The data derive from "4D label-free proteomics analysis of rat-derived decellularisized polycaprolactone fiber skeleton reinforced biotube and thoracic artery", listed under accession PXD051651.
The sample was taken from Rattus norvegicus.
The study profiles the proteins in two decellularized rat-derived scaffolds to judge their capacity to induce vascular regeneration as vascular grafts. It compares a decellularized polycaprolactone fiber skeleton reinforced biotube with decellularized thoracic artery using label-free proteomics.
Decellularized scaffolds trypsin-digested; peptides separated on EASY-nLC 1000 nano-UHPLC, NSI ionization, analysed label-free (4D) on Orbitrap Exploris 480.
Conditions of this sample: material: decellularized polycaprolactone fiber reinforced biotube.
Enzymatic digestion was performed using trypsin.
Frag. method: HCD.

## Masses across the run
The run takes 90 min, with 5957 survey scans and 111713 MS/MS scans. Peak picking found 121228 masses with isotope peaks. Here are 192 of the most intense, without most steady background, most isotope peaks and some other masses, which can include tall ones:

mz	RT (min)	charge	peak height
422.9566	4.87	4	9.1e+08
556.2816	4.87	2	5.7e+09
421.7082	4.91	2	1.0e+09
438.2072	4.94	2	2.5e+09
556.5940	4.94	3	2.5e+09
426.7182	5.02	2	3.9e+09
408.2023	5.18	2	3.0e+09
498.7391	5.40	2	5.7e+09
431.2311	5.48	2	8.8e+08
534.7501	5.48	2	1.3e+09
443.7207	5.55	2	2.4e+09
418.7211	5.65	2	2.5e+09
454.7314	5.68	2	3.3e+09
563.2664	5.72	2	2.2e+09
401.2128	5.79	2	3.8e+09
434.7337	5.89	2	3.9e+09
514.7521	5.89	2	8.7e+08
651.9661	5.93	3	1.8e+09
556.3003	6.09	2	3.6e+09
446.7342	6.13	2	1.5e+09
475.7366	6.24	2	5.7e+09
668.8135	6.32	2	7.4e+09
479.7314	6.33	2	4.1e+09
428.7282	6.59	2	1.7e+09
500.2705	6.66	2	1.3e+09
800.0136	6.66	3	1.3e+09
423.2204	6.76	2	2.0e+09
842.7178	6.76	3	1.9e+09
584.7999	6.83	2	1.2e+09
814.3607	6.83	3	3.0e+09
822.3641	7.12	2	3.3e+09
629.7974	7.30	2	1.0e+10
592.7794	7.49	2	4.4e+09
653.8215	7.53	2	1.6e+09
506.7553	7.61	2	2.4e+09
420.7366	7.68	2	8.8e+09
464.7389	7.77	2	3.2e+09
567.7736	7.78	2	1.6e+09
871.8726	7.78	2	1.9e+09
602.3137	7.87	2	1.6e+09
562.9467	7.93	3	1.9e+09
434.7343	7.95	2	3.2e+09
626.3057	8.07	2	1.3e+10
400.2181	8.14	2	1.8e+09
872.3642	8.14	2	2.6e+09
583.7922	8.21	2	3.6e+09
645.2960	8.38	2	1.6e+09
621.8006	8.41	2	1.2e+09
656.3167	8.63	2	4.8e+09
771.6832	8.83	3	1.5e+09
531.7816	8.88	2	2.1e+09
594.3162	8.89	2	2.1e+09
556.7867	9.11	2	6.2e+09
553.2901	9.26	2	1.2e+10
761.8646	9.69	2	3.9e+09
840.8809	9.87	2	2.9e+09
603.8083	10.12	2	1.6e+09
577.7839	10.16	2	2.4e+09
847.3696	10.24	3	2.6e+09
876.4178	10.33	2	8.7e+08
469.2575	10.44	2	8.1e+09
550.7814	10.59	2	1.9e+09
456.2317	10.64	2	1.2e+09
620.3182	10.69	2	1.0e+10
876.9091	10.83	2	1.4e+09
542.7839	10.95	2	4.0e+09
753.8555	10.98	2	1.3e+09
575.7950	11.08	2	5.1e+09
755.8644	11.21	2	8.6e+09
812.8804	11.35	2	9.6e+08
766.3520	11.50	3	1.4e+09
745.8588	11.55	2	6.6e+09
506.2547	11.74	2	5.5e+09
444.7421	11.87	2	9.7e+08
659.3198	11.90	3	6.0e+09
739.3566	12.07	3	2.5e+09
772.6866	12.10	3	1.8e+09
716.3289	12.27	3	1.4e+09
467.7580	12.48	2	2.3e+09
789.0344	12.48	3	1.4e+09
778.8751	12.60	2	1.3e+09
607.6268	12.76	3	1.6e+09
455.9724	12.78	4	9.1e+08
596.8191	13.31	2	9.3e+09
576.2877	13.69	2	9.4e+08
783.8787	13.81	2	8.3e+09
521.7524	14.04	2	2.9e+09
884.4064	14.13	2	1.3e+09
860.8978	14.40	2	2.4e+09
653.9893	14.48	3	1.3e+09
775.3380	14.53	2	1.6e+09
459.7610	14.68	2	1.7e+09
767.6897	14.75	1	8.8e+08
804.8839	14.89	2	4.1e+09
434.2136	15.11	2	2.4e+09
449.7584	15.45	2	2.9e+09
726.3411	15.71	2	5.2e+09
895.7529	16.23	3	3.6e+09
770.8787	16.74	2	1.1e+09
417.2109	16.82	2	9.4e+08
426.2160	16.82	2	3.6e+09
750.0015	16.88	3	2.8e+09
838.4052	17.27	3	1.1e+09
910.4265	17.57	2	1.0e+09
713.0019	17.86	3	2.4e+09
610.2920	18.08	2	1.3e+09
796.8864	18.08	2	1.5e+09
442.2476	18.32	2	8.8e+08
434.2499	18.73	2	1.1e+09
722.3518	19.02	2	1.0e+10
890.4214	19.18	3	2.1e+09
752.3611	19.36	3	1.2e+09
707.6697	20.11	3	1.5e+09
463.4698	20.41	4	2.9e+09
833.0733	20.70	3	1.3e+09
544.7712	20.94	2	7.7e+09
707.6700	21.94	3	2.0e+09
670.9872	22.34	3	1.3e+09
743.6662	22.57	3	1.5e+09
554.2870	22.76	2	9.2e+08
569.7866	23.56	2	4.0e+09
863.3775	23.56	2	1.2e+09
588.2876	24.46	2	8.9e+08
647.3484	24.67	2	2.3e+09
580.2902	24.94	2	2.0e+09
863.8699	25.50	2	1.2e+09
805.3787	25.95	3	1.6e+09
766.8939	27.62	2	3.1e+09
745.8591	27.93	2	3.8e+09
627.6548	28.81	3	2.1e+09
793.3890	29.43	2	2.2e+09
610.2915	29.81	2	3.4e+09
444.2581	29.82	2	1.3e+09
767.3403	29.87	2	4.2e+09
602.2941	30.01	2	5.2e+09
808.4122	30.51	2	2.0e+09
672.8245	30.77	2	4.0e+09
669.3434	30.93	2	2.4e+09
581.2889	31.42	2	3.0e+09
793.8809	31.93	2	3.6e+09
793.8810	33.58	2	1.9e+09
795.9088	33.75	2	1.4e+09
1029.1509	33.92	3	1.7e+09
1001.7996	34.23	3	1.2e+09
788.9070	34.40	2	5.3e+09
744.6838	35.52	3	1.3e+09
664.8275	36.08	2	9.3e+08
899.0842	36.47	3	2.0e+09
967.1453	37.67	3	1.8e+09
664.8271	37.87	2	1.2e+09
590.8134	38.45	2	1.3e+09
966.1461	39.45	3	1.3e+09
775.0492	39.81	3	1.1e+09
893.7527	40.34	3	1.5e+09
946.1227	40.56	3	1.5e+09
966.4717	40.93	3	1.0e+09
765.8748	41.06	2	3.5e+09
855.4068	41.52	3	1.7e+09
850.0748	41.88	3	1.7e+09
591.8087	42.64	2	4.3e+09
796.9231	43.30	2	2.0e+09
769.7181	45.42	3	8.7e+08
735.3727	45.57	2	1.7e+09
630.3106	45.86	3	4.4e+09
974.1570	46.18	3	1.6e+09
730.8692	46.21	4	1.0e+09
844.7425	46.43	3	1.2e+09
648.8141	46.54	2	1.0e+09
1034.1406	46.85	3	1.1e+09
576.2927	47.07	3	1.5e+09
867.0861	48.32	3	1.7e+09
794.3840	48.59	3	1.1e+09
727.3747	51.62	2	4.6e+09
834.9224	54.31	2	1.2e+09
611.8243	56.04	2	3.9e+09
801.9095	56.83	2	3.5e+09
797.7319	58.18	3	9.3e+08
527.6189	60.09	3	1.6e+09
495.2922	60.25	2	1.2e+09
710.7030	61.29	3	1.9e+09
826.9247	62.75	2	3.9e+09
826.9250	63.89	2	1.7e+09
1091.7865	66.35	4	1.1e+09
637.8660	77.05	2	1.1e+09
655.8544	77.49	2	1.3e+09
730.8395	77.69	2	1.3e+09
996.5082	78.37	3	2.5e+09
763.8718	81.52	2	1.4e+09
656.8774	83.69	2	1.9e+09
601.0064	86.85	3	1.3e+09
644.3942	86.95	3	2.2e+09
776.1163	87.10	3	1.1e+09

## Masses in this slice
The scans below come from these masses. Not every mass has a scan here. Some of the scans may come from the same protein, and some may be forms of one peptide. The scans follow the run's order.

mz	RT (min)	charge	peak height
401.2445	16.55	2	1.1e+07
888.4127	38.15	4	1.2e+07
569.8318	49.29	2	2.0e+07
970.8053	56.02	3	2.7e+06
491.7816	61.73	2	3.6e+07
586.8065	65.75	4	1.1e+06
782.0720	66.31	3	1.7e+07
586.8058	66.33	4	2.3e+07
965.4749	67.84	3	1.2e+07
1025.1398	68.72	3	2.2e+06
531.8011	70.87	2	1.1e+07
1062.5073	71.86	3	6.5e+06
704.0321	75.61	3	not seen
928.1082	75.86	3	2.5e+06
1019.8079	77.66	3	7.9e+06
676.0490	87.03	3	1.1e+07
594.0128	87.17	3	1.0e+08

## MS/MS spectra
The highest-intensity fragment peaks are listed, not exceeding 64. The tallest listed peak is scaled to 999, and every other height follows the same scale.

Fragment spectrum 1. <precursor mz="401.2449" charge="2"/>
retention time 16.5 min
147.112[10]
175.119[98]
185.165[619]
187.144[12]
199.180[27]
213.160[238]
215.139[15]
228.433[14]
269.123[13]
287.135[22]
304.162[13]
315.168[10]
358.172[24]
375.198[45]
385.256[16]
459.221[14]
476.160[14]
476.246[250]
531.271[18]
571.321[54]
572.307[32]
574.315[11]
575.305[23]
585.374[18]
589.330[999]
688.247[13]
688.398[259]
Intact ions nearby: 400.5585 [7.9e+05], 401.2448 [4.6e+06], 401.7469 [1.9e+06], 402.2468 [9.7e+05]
Match: IVLTAER
Posterior probability: 99%
Also possible: none close
Source protein: Collagen alpha-3(VI) chain (Col6a3, A0A8I6AHL9)
Peaks accounted for: y(5) at 589.330, a(2) at 185.165, y(6) at 688.398, y(4) at 476.246, b(2) at 213.160, y(1) at 175.119, y(5)-18 at 571.321, y(3) at 375.198, y(5)-17 at 572.307, y(3)-17 at 358.172, y(2)-17 at 287.135, internal LT at 215.139, y(4)-17 at 459.221, y(2) at 304.162, internal LT-28 at 187.144

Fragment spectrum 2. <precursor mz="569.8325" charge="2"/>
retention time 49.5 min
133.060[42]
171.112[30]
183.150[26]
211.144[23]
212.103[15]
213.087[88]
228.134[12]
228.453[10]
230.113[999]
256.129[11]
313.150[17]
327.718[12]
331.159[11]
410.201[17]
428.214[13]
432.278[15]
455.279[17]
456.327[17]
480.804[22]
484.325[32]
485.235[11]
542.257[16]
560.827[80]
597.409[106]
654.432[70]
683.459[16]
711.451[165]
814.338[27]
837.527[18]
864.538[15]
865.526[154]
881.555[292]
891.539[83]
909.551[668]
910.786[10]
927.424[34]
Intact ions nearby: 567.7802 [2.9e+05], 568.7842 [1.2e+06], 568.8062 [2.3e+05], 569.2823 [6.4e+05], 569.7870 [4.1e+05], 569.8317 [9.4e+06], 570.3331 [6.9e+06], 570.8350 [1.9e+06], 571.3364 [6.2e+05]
Match: RLTLLGGPTPN
Posterior probability: 99%
Also possible: none close
Source protein: Collagen alpha-3(VI) chain (Col6a3, A0A8I6AHL9)
Peaks accounted for: y(2) at 230.113, b(9) at 909.551, a(9) at 881.555, b(7) at 711.451, b(5) at 597.409, y(2)-17 at 213.087, b(9)-18 at 891.539, parent-18(2+) at 560.827, b(6) at 654.432, y(1) at 133.060, b(4) at 484.325, internal LG at 171.112, b(9)(2+) at 455.279, y(3)-18 at 313.150, a(4) at 456.327, y(4)-18 at 410.201, y(6) at 542.257, a(7) at 683.459, y(2)-18 at 212.103, y(4) at 428.214, internal LGG at 228.134, b(6)(2+) at 327.718, y(3) at 331.159, y(5) at 485.235, internal GPT at 256.129

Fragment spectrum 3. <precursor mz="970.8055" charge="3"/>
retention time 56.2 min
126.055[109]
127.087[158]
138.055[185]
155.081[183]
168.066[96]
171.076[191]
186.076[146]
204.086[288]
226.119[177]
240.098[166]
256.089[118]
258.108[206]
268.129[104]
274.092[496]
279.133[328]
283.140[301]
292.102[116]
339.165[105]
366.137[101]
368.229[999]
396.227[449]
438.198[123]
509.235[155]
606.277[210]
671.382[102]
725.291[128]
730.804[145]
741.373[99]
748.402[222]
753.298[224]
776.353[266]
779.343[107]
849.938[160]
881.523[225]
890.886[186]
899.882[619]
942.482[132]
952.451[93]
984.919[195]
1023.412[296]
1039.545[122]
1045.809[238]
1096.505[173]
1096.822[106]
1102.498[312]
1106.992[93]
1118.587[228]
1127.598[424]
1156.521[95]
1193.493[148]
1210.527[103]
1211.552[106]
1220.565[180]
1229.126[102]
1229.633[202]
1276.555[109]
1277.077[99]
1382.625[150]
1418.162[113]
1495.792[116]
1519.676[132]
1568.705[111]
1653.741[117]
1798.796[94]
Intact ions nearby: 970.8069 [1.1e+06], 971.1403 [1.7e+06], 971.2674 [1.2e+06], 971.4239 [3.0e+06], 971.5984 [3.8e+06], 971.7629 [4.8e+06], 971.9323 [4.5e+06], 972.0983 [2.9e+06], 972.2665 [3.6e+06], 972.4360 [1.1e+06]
Match: unassigned

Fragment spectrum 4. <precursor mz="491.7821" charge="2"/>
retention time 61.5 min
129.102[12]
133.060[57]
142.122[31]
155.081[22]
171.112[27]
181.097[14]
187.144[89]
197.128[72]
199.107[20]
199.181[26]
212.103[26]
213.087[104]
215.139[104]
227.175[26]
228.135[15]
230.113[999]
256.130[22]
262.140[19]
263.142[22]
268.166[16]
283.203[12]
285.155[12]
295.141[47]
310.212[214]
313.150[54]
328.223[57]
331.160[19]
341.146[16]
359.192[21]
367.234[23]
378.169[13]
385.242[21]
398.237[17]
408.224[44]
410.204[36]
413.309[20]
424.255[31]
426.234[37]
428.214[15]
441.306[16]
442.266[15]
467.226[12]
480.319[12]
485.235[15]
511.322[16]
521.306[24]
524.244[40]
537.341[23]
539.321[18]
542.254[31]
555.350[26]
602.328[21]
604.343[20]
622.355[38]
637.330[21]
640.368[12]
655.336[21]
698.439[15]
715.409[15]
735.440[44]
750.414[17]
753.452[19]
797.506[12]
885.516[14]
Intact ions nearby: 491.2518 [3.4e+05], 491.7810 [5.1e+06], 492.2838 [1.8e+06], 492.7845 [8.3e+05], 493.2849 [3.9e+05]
Against scan 2, the neutral mass is about 156.10 Da lighter. The peaks in common include scan 2's y(1), y(2), y(3), y(4), y(5) and y(6). Shifted by that mass: scan 2's b(4) to 328.223 (b(3) here), b(5) to 441.306 (b(4) here), b(7) to 555.350 (b(6) here), b(9) to 753.452 (b(8) here).
Match: LTLLGGPTPN
Posterior probability: 99%
Also possible: none close
Source protein: Collagen alpha-3(VI) chain (Col6a3, A0A8I6AHL9)
Peaks accounted for: y(2) at 230.113, b(3)-18 at 310.212, y(2)-17 at 213.087, b(2) at 215.139, a(2) at 187.144, b(2)-18 at 197.128, b(3) at 328.223, y(1) at 133.060, y(3)-18 at 313.150, b(8)-18 at 735.440, y(6)-18 at 524.244, y(4)-18 at 410.204, y(6) at 542.254, internal LG at 171.112, internal LL-28 at 199.181, b(6) at 555.350, y(2)-18 at 212.103, internal LL at 227.175, b(6)-18 at 537.341, internal GP at 155.081, internal GPT at 256.130, internal TLLG at 385.242, y(7)-18 at 637.330, y(7) at 655.336, internal PT at 199.107, a(4) at 413.309, b(8) at 753.452, y(3) at 331.160, y(8)-18 at 750.414, b(4) at 441.306, y(5) at 485.235, y(4) at 428.214, internal LGG at 228.135, internal PT-18 at 181.097, b(5)-18 at 480.319, y(5)-18 at 467.226

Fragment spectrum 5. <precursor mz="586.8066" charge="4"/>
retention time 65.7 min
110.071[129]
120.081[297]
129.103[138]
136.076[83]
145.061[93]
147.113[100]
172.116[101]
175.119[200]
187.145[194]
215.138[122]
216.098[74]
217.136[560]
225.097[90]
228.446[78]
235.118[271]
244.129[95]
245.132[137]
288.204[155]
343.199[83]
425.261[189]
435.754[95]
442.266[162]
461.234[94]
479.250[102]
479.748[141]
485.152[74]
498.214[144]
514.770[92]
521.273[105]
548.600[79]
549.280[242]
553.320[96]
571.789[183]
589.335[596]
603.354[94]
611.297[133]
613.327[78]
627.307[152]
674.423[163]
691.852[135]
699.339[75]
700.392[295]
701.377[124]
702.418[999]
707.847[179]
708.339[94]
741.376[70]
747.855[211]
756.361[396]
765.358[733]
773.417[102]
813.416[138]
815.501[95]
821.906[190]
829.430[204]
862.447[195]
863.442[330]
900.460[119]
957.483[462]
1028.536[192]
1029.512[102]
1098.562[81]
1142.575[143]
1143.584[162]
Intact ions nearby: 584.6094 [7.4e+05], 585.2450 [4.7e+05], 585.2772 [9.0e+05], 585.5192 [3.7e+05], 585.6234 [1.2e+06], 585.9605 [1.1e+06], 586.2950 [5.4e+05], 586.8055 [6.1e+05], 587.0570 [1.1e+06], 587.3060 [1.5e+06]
Match: KDVVFLIDGSQNAGAEFQHIR
Posterior probability: 99%
Also possible: none close
Source protein: Collagen alpha-3(VI) chain (Col6a3, A0A8I6AHL9)
Peaks accounted for: b(6) at 702.418, y(14)(2+) at 765.358, b(5) at 589.335, y(8) at 957.483, y(14)-18(2+) at 756.361, imm. F at 120.081, y(5) at 700.392, y(6) at 829.430, y(1) at 175.119, y(9) at 1028.536, y(15)(2+) at 821.906, y(3) at 425.261, y(10)(2+) at 571.789, y(13)(2+) at 707.847, a(6) at 674.423, y(10) 13C at 1143.584, b(4) at 442.266, y(2) at 288.204, y(11)-17(2+) at 627.307, y(10) at 1142.575, imm. H at 110.071, y(7) at 900.460, y(8)(2+) at 479.250, y(4) at 553.320, b(7) at 815.501, b(2) at 244.129, internal GS at 145.061, y(9)(2+) at 514.770, b(3) at 343.199, y(13)-17(2+) at 699.339, internal SQ at 216.098

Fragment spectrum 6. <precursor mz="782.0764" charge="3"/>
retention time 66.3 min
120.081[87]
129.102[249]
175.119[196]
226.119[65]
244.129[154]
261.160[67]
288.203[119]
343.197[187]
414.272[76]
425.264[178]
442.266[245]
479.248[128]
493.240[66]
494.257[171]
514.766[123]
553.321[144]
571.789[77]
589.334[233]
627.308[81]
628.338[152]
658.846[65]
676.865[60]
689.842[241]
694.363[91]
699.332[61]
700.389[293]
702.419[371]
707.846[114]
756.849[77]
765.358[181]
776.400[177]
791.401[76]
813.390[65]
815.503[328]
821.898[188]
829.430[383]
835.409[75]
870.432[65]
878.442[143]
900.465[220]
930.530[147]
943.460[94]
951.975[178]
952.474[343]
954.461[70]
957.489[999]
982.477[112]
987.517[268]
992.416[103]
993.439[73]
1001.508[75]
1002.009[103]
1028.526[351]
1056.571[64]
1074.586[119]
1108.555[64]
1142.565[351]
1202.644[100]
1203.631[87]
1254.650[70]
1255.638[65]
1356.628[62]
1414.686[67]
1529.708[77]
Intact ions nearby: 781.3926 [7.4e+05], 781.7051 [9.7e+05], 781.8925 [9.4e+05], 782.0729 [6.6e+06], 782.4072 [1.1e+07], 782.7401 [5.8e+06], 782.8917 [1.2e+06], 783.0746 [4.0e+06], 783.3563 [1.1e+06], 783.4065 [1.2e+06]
Same neutral mass as scan 5, in a different charge state. Shared peaks include scan 5's y(8)(2+), y(9), y(9)(2+), y(10), y(10)(2+), y(13)(2+), y(14)(2+) and y(15)(2+).
Match: KDVVFLIDGSQNAGAEFQHIR
Posterior probability: 99%
Also possible: none close
Source protein: Collagen alpha-3(VI) chain (Col6a3, A0A8I6AHL9)
Peaks accounted for: y(8) at 957.489, y(6) at 829.430, b(6) at 702.419, y(10) at 1142.565, y(9) at 1028.526, y(17)(2+) 13C at 952.474, b(7) at 815.503, y(5) at 700.389, b(4) at 442.266, b(5) at 589.334, y(7) at 900.465, y(1) at 175.119, y(15)(2+) at 821.898, b(3) at 343.197, y(14)(2+) at 765.358, y(3) at 425.264, y(17)(2+) at 951.975, parent-17(3+) at 776.400, b(2) at 244.129, b(8) at 930.530, y(4) at 553.321, y(16)(2+) at 878.442, y(8)(2+) at 479.248, y(9)(2+) at 514.766, b(10) at 1074.586, y(2) at 288.203, y(13)(2+) at 707.846, y(18)(2+) 13C at 1002.009, b(11) at 1202.644, y(17)-17(2+) at 943.460, b(13)(2+) at 694.363, imm. F at 120.081, y(11)-17(2+) at 627.308, y(10)(2+) at 571.789, y(14) at 1529.708, y(14)-17(2+) at 756.849, a(4) at 414.272, y(18)(2+) at 1001.508, y(13) at 1414.686, internal FL at 261.160, b(2)-18 at 226.119, y(15)-17(2+) at 813.390, b(12)(2+) at 658.846, y(20)(2+) at 1108.555, b(10)-18 at 1056.571, y(13)-17(2+) at 699.332

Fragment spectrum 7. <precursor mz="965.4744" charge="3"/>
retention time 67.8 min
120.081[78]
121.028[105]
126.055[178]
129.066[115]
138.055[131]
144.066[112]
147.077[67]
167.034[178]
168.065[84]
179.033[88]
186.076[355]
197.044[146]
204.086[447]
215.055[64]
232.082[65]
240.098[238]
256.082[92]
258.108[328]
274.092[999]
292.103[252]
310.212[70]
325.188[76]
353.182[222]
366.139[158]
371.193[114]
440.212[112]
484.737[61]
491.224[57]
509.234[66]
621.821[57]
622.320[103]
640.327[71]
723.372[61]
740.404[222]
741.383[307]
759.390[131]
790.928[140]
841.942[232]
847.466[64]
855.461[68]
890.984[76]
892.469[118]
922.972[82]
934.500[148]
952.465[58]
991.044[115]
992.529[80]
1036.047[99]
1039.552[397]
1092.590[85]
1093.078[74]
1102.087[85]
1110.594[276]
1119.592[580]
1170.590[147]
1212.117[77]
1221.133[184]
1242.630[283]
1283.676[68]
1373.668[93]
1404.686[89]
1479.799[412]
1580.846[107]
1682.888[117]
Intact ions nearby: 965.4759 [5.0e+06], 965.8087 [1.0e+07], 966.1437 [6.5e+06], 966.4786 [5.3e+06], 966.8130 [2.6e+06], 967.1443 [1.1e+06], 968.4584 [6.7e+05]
Match: EQLSSLTPVLMPSPSAGPGNKK and O-linked sugar of composition HexNAc1Hex1NeuAc1 (+656.228 Da), position not fixed by the fragments
Posterior probability: 90%
Also possible: none close
Source protein: Collagen alpha-3(VI) chain (Col6a3, A0A8I6AHL9)
Peaks accounted for: NeuAc-H2O at 274.092, Y0(2+) at 1119.592, HexNAc at 204.086, y(15) at 1479.799, y(11) at 1039.552, HexNAc-H2O at 186.076, b(2) at 258.108, b(7)-18 at 741.383, NeuAc at 292.103, b(2)-18 at 240.098, y(15)(2+) at 740.404, b(3)-18 at 353.182, Y1(2+) at 1221.133, HexHexNAc at 366.139, y(19)(2+) at 934.500, y(12) at 1170.590, y(16)(2+) at 790.928, HexNAc fragment at 138.055, b(7) at 759.390, internal AG at 129.066, y(20)(2+) at 991.044, b(3) at 371.193, b(4)-18 at 440.212, HexNAc fragment at 144.066, y(16) at 1580.846, HexNAc-2H2O at 168.065, y(18)(2+) at 890.984, b(6)-18 at 640.327, internal PVL at 310.212, y(13) at 1283.676, y(9) at 855.461, y(17)(2+) at 847.466

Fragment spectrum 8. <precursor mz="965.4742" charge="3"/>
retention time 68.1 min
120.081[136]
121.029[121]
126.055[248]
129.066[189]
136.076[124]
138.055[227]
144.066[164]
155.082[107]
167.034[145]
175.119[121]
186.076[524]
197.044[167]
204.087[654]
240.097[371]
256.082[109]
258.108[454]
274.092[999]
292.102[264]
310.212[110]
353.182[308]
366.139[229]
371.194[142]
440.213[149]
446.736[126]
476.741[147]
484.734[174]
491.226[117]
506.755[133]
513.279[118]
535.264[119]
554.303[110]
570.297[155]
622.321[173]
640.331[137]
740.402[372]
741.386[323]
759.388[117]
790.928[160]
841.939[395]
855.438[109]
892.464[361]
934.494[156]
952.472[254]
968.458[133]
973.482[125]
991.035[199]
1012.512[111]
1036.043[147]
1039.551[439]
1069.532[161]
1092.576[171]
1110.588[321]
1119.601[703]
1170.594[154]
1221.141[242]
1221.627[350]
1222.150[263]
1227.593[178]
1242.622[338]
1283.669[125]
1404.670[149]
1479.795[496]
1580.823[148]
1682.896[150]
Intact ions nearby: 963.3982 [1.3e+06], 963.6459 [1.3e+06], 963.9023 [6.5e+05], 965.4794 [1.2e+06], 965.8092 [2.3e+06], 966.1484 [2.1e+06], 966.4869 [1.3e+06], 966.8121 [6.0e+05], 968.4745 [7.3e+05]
Match: no peptide assigned

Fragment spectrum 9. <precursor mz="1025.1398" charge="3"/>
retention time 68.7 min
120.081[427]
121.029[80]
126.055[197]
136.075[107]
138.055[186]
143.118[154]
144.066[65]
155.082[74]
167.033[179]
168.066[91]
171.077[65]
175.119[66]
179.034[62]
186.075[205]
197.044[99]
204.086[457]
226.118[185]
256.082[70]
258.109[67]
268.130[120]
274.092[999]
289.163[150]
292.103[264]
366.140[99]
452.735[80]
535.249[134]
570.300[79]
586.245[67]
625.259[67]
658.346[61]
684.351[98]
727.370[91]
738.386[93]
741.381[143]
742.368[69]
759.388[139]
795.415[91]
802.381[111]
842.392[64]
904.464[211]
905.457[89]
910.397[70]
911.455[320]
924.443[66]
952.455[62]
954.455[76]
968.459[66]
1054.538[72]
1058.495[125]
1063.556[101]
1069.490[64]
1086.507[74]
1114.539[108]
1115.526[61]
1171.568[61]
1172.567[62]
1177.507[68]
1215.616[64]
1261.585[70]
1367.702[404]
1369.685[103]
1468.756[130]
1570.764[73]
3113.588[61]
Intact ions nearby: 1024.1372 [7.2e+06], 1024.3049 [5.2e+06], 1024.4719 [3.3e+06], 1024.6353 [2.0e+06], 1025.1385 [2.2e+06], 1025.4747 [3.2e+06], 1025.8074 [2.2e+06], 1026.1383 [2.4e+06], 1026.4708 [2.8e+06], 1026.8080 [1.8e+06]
Match: not identified

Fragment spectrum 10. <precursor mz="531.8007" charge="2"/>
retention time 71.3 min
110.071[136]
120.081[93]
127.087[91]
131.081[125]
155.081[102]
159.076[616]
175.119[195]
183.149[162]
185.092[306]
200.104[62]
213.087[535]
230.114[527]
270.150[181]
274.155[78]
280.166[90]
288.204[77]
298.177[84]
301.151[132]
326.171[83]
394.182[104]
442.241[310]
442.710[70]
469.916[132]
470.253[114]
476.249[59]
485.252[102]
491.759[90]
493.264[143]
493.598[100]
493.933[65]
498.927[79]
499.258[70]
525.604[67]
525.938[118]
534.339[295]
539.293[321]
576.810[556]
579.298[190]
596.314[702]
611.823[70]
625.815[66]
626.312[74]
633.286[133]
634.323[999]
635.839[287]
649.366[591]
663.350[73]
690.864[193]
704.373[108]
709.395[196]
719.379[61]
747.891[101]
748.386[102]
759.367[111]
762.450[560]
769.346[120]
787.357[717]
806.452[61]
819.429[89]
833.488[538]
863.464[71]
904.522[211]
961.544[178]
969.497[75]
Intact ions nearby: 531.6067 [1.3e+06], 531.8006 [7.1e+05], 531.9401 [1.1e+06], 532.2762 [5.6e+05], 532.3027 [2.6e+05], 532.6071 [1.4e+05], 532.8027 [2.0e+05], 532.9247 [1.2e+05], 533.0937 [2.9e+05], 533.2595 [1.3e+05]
Match: TGAALDFVLR
Posterior probability: 99%
Also possible: none close
Source protein: Collagen alpha-3(VI) chain (Col6a3, A0A8I6AHL9)
Peaks accounted for: b(2) at 159.076, y(5) at 649.366, y(6) at 762.450, y(7) at 833.488, b(3) at 230.114, y(4) at 534.339, y(8) at 904.522, y(1) at 175.119, y(9) at 961.544, b(4) at 301.151, a(2) at 131.081, imm. F at 120.081, y(2) at 288.204, internal GAA at 200.104

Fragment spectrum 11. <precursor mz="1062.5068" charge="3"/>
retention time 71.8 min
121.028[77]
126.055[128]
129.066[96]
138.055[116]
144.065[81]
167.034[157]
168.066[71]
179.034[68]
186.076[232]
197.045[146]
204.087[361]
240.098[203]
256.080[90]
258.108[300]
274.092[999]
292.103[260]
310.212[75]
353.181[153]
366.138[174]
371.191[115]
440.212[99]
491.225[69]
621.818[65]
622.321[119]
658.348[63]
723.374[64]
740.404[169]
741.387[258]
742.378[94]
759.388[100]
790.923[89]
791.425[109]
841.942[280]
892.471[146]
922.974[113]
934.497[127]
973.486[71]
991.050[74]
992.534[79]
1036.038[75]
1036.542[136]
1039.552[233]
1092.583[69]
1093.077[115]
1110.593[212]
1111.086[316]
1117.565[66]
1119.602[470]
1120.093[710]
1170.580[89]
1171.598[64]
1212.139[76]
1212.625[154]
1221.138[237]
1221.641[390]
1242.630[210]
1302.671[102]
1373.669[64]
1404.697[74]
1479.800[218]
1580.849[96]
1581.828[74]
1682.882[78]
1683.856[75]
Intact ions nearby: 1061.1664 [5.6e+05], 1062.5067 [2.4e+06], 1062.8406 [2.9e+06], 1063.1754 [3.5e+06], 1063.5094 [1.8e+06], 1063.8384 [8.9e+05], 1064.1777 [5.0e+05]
Match: no confident match

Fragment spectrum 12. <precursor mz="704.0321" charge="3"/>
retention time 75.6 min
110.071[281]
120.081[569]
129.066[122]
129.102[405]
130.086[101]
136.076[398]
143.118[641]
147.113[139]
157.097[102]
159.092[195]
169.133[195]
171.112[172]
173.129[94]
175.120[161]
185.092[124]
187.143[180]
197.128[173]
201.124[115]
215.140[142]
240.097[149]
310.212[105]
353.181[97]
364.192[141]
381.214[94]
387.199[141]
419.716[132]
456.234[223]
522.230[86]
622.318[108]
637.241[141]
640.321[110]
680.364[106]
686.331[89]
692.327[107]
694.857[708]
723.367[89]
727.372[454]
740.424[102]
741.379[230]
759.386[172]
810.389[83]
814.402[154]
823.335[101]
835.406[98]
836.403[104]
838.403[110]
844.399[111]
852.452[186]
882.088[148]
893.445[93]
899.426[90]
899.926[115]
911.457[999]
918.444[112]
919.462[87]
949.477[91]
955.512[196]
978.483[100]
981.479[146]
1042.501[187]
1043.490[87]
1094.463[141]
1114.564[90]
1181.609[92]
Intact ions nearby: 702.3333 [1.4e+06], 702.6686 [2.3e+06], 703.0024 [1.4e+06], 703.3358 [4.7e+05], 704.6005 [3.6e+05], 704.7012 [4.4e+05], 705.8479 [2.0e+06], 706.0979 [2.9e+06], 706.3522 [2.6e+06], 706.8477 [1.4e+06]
Match: EQLSSLTPVLMPSPSAGPGNK
Posterior probability: 90%
Also possible: none close
Source protein: Collagen alpha-3(VI) chain (Col6a3, A0A8I6AHL9)
Peaks accounted for: y(10) at 911.457, y(8) at 727.372, y(1)-18 at 129.102, b(7)-18 at 741.379, y(10)(2+) at 456.234, b(9) at 955.512, y(11) at 1042.501, b(7) at 759.386, y(9) at 814.402, b(2)-18 at 240.097, y(8)(2+) at 364.192, y(1) at 147.113, b(6)-18 at 640.321, internal PVL at 310.212, y(1)-17 at 130.086, b(3)-18 at 353.181, y(10)-18 at 893.445, b(11)-18 at 1181.609

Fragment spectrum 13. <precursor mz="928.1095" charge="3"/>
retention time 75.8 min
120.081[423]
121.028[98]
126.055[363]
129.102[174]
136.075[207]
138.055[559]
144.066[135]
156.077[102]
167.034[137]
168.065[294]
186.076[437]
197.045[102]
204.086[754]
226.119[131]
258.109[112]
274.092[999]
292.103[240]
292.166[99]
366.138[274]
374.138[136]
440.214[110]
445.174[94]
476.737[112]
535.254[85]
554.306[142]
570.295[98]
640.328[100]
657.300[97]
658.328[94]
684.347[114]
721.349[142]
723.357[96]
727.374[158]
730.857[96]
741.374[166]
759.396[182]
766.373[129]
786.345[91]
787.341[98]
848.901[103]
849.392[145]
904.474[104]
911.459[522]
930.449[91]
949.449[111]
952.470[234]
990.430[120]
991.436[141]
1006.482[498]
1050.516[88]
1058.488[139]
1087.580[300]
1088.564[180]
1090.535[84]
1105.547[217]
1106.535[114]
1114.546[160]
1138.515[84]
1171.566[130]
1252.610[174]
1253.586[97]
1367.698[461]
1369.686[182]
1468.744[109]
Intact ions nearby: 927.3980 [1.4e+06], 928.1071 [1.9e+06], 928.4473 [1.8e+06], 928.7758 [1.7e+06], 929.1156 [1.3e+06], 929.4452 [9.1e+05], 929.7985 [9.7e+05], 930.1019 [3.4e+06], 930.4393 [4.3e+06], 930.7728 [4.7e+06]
Match: unassigned

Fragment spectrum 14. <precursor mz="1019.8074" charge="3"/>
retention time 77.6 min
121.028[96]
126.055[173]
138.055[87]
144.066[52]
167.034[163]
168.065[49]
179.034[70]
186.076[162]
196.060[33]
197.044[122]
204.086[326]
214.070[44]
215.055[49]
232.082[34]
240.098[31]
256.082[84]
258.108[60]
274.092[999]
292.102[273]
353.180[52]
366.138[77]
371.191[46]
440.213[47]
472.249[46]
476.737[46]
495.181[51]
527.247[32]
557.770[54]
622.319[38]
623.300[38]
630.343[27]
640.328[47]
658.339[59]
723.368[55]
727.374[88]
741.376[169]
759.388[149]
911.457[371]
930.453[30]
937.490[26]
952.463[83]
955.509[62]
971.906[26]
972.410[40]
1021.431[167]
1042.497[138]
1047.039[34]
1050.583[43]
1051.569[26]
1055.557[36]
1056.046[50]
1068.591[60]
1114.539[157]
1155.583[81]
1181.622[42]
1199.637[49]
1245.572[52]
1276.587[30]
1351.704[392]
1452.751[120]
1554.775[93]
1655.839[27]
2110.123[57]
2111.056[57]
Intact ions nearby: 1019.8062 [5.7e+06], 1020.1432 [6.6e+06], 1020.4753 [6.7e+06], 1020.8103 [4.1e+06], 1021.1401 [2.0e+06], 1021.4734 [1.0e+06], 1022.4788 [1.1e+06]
Match: no peptide assigned

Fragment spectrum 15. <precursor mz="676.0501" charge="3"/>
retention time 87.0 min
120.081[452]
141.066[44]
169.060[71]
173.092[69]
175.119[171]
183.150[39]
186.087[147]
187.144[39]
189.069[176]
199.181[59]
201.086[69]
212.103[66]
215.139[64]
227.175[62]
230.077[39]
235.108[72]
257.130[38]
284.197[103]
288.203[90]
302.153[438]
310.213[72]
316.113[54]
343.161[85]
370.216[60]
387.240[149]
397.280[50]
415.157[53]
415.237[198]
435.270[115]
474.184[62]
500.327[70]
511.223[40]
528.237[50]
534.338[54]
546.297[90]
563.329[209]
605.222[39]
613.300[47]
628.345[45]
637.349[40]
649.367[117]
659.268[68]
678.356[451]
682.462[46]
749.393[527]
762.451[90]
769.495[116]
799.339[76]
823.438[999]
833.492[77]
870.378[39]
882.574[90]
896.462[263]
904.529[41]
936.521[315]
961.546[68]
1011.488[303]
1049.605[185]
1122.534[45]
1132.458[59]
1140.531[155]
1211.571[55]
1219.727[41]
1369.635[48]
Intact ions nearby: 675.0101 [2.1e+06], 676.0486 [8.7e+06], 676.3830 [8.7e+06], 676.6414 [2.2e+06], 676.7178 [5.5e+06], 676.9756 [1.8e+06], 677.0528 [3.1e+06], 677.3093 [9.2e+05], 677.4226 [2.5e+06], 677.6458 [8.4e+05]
Compared with scan 10, this peptide measures about 963.54 Da heavier. Shared peaks include that scan's y(1), y(2), y(4), y(5), y(6), y(7), y(8) and y(9).
Match: LTLLGGPTPNTGAALDFVLR
Posterior probability: 99%
Also possible: none close
Source protein: Collagen alpha-3(VI) chain (Col6a3, A0A8I6AHL9)
Peaks accounted for: imm. F at 120.081, y(1) at 175.119, y(5) at 649.367, y(6) at 762.451, y(2) at 288.203, y(7) at 833.492, b(3)-18 at 310.213, y(9) at 961.546, b(2) at 215.139, y(4) at 534.338, y(12)-18(2+) at 628.345, y(8) at 904.529, y(12)(2+) at 637.349, a(2) at 187.144

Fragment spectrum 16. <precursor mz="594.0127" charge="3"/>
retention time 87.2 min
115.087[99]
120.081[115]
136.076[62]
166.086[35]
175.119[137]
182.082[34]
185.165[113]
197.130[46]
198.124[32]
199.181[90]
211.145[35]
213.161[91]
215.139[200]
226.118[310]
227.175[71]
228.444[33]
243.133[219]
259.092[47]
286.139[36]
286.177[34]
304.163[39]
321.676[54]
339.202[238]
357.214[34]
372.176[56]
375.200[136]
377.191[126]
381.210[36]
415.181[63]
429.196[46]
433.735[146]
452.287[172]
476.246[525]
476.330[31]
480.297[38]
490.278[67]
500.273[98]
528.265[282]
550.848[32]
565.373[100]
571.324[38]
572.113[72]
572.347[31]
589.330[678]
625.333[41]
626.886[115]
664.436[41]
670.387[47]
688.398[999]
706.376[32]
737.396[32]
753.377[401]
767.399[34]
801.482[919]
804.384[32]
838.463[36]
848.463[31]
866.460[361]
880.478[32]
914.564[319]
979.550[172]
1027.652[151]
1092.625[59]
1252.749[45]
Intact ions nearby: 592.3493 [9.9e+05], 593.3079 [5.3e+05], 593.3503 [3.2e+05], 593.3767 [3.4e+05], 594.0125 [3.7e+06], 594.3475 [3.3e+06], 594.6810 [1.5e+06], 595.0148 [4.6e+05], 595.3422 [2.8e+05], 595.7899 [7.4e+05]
Compared with scan 1, this peptide measures about 978.54 Da heavier. Recurring here: scan 1's y(1), y(2), y(3), y(4), y(5) and y(6).
Match: IEEGVPQLLIVLTAER
Posterior probability: 99%
Also possible: none close
Source protein: Collagen alpha-3(VI) chain (Col6a3, A0A8I6AHL9)
Peaks accounted for: y(6) at 688.398, y(7) at 801.482, y(5) at 589.330, y(4) at 476.246, b(7) at 753.377, b(8) at 866.460, y(8) at 914.564, internal PQ at 226.118, b(5) at 528.265, internal PQL at 339.202, b(2) at 243.133, a(2) at 215.139, b(9) at 979.550, internal PQLL at 452.287, y(9) at 1027.652, y(1) at 175.119, y(3) at 375.200, y(11)(2+) at 626.886, internal IV-28 at 185.165, internal PQLLI at 565.373, a(5) at 500.273, internal IV at 213.161, internal LL-28 at 199.181, internal LL at 227.175, internal EEGV at 415.181, b(10) at 1092.625, b(3) at 372.176, y(6)-18 at 670.387, internal EE at 259.092, internal VP at 197.130, b(4) at 429.196, y(11) at 1252.749, internal PQLLIV at 664.436, y(2) at 304.163, y(5)-18 at 571.324, internal EGV at 286.139, a(8) at 838.463, internal LTA at 286.177, internal PQ-28 at 198.124

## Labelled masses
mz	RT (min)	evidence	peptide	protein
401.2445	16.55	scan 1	IVLTAER	Col6a3
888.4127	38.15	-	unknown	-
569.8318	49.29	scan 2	RLTLLGGPTPN	Col6a3
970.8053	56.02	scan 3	unknown	-
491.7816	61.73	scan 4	LTLLGGPTPN	Col6a3
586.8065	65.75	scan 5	KDVVFLIDGSQNAGAEFQHIR	Col6a3
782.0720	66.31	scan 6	KDVVFLIDGSQNAGAEFQHIR	Col6a3
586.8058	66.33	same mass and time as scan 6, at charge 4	KDVVFLIDGSQNAGAEFQHIR	Col6a3
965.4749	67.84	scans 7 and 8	EQLSSLTPVLMPSPSAGPGNKK, carrying O-linked sugar of composition HexNAc1Hex1NeuAc1 (+656.228 Da) at an undetermined site	Col6a3
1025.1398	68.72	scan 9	unknown	-
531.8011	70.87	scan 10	TGAALDFVLR	Col6a3
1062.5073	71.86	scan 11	unknown	-
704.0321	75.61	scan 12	EQLSSLTPVLMPSPSAGPGNK	Col6a3
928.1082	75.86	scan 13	unknown	-
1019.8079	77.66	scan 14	unknown	-
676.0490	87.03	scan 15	LTLLGGPTPNTGAALDFVLR	Col6a3
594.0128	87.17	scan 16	IEEGVPQLLIVLTAER	Col6a3

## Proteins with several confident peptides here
- Scans 1, 2, 4, 5, 6, 7, 10, 12, 15 and 16: 9 peptides of Collagen alpha-3(VI) chain (Col6a3, A0A8I6AHL9). These scans cover residues 1095-1115, 1126-1141 and 1209-1250 of its 3316 residues.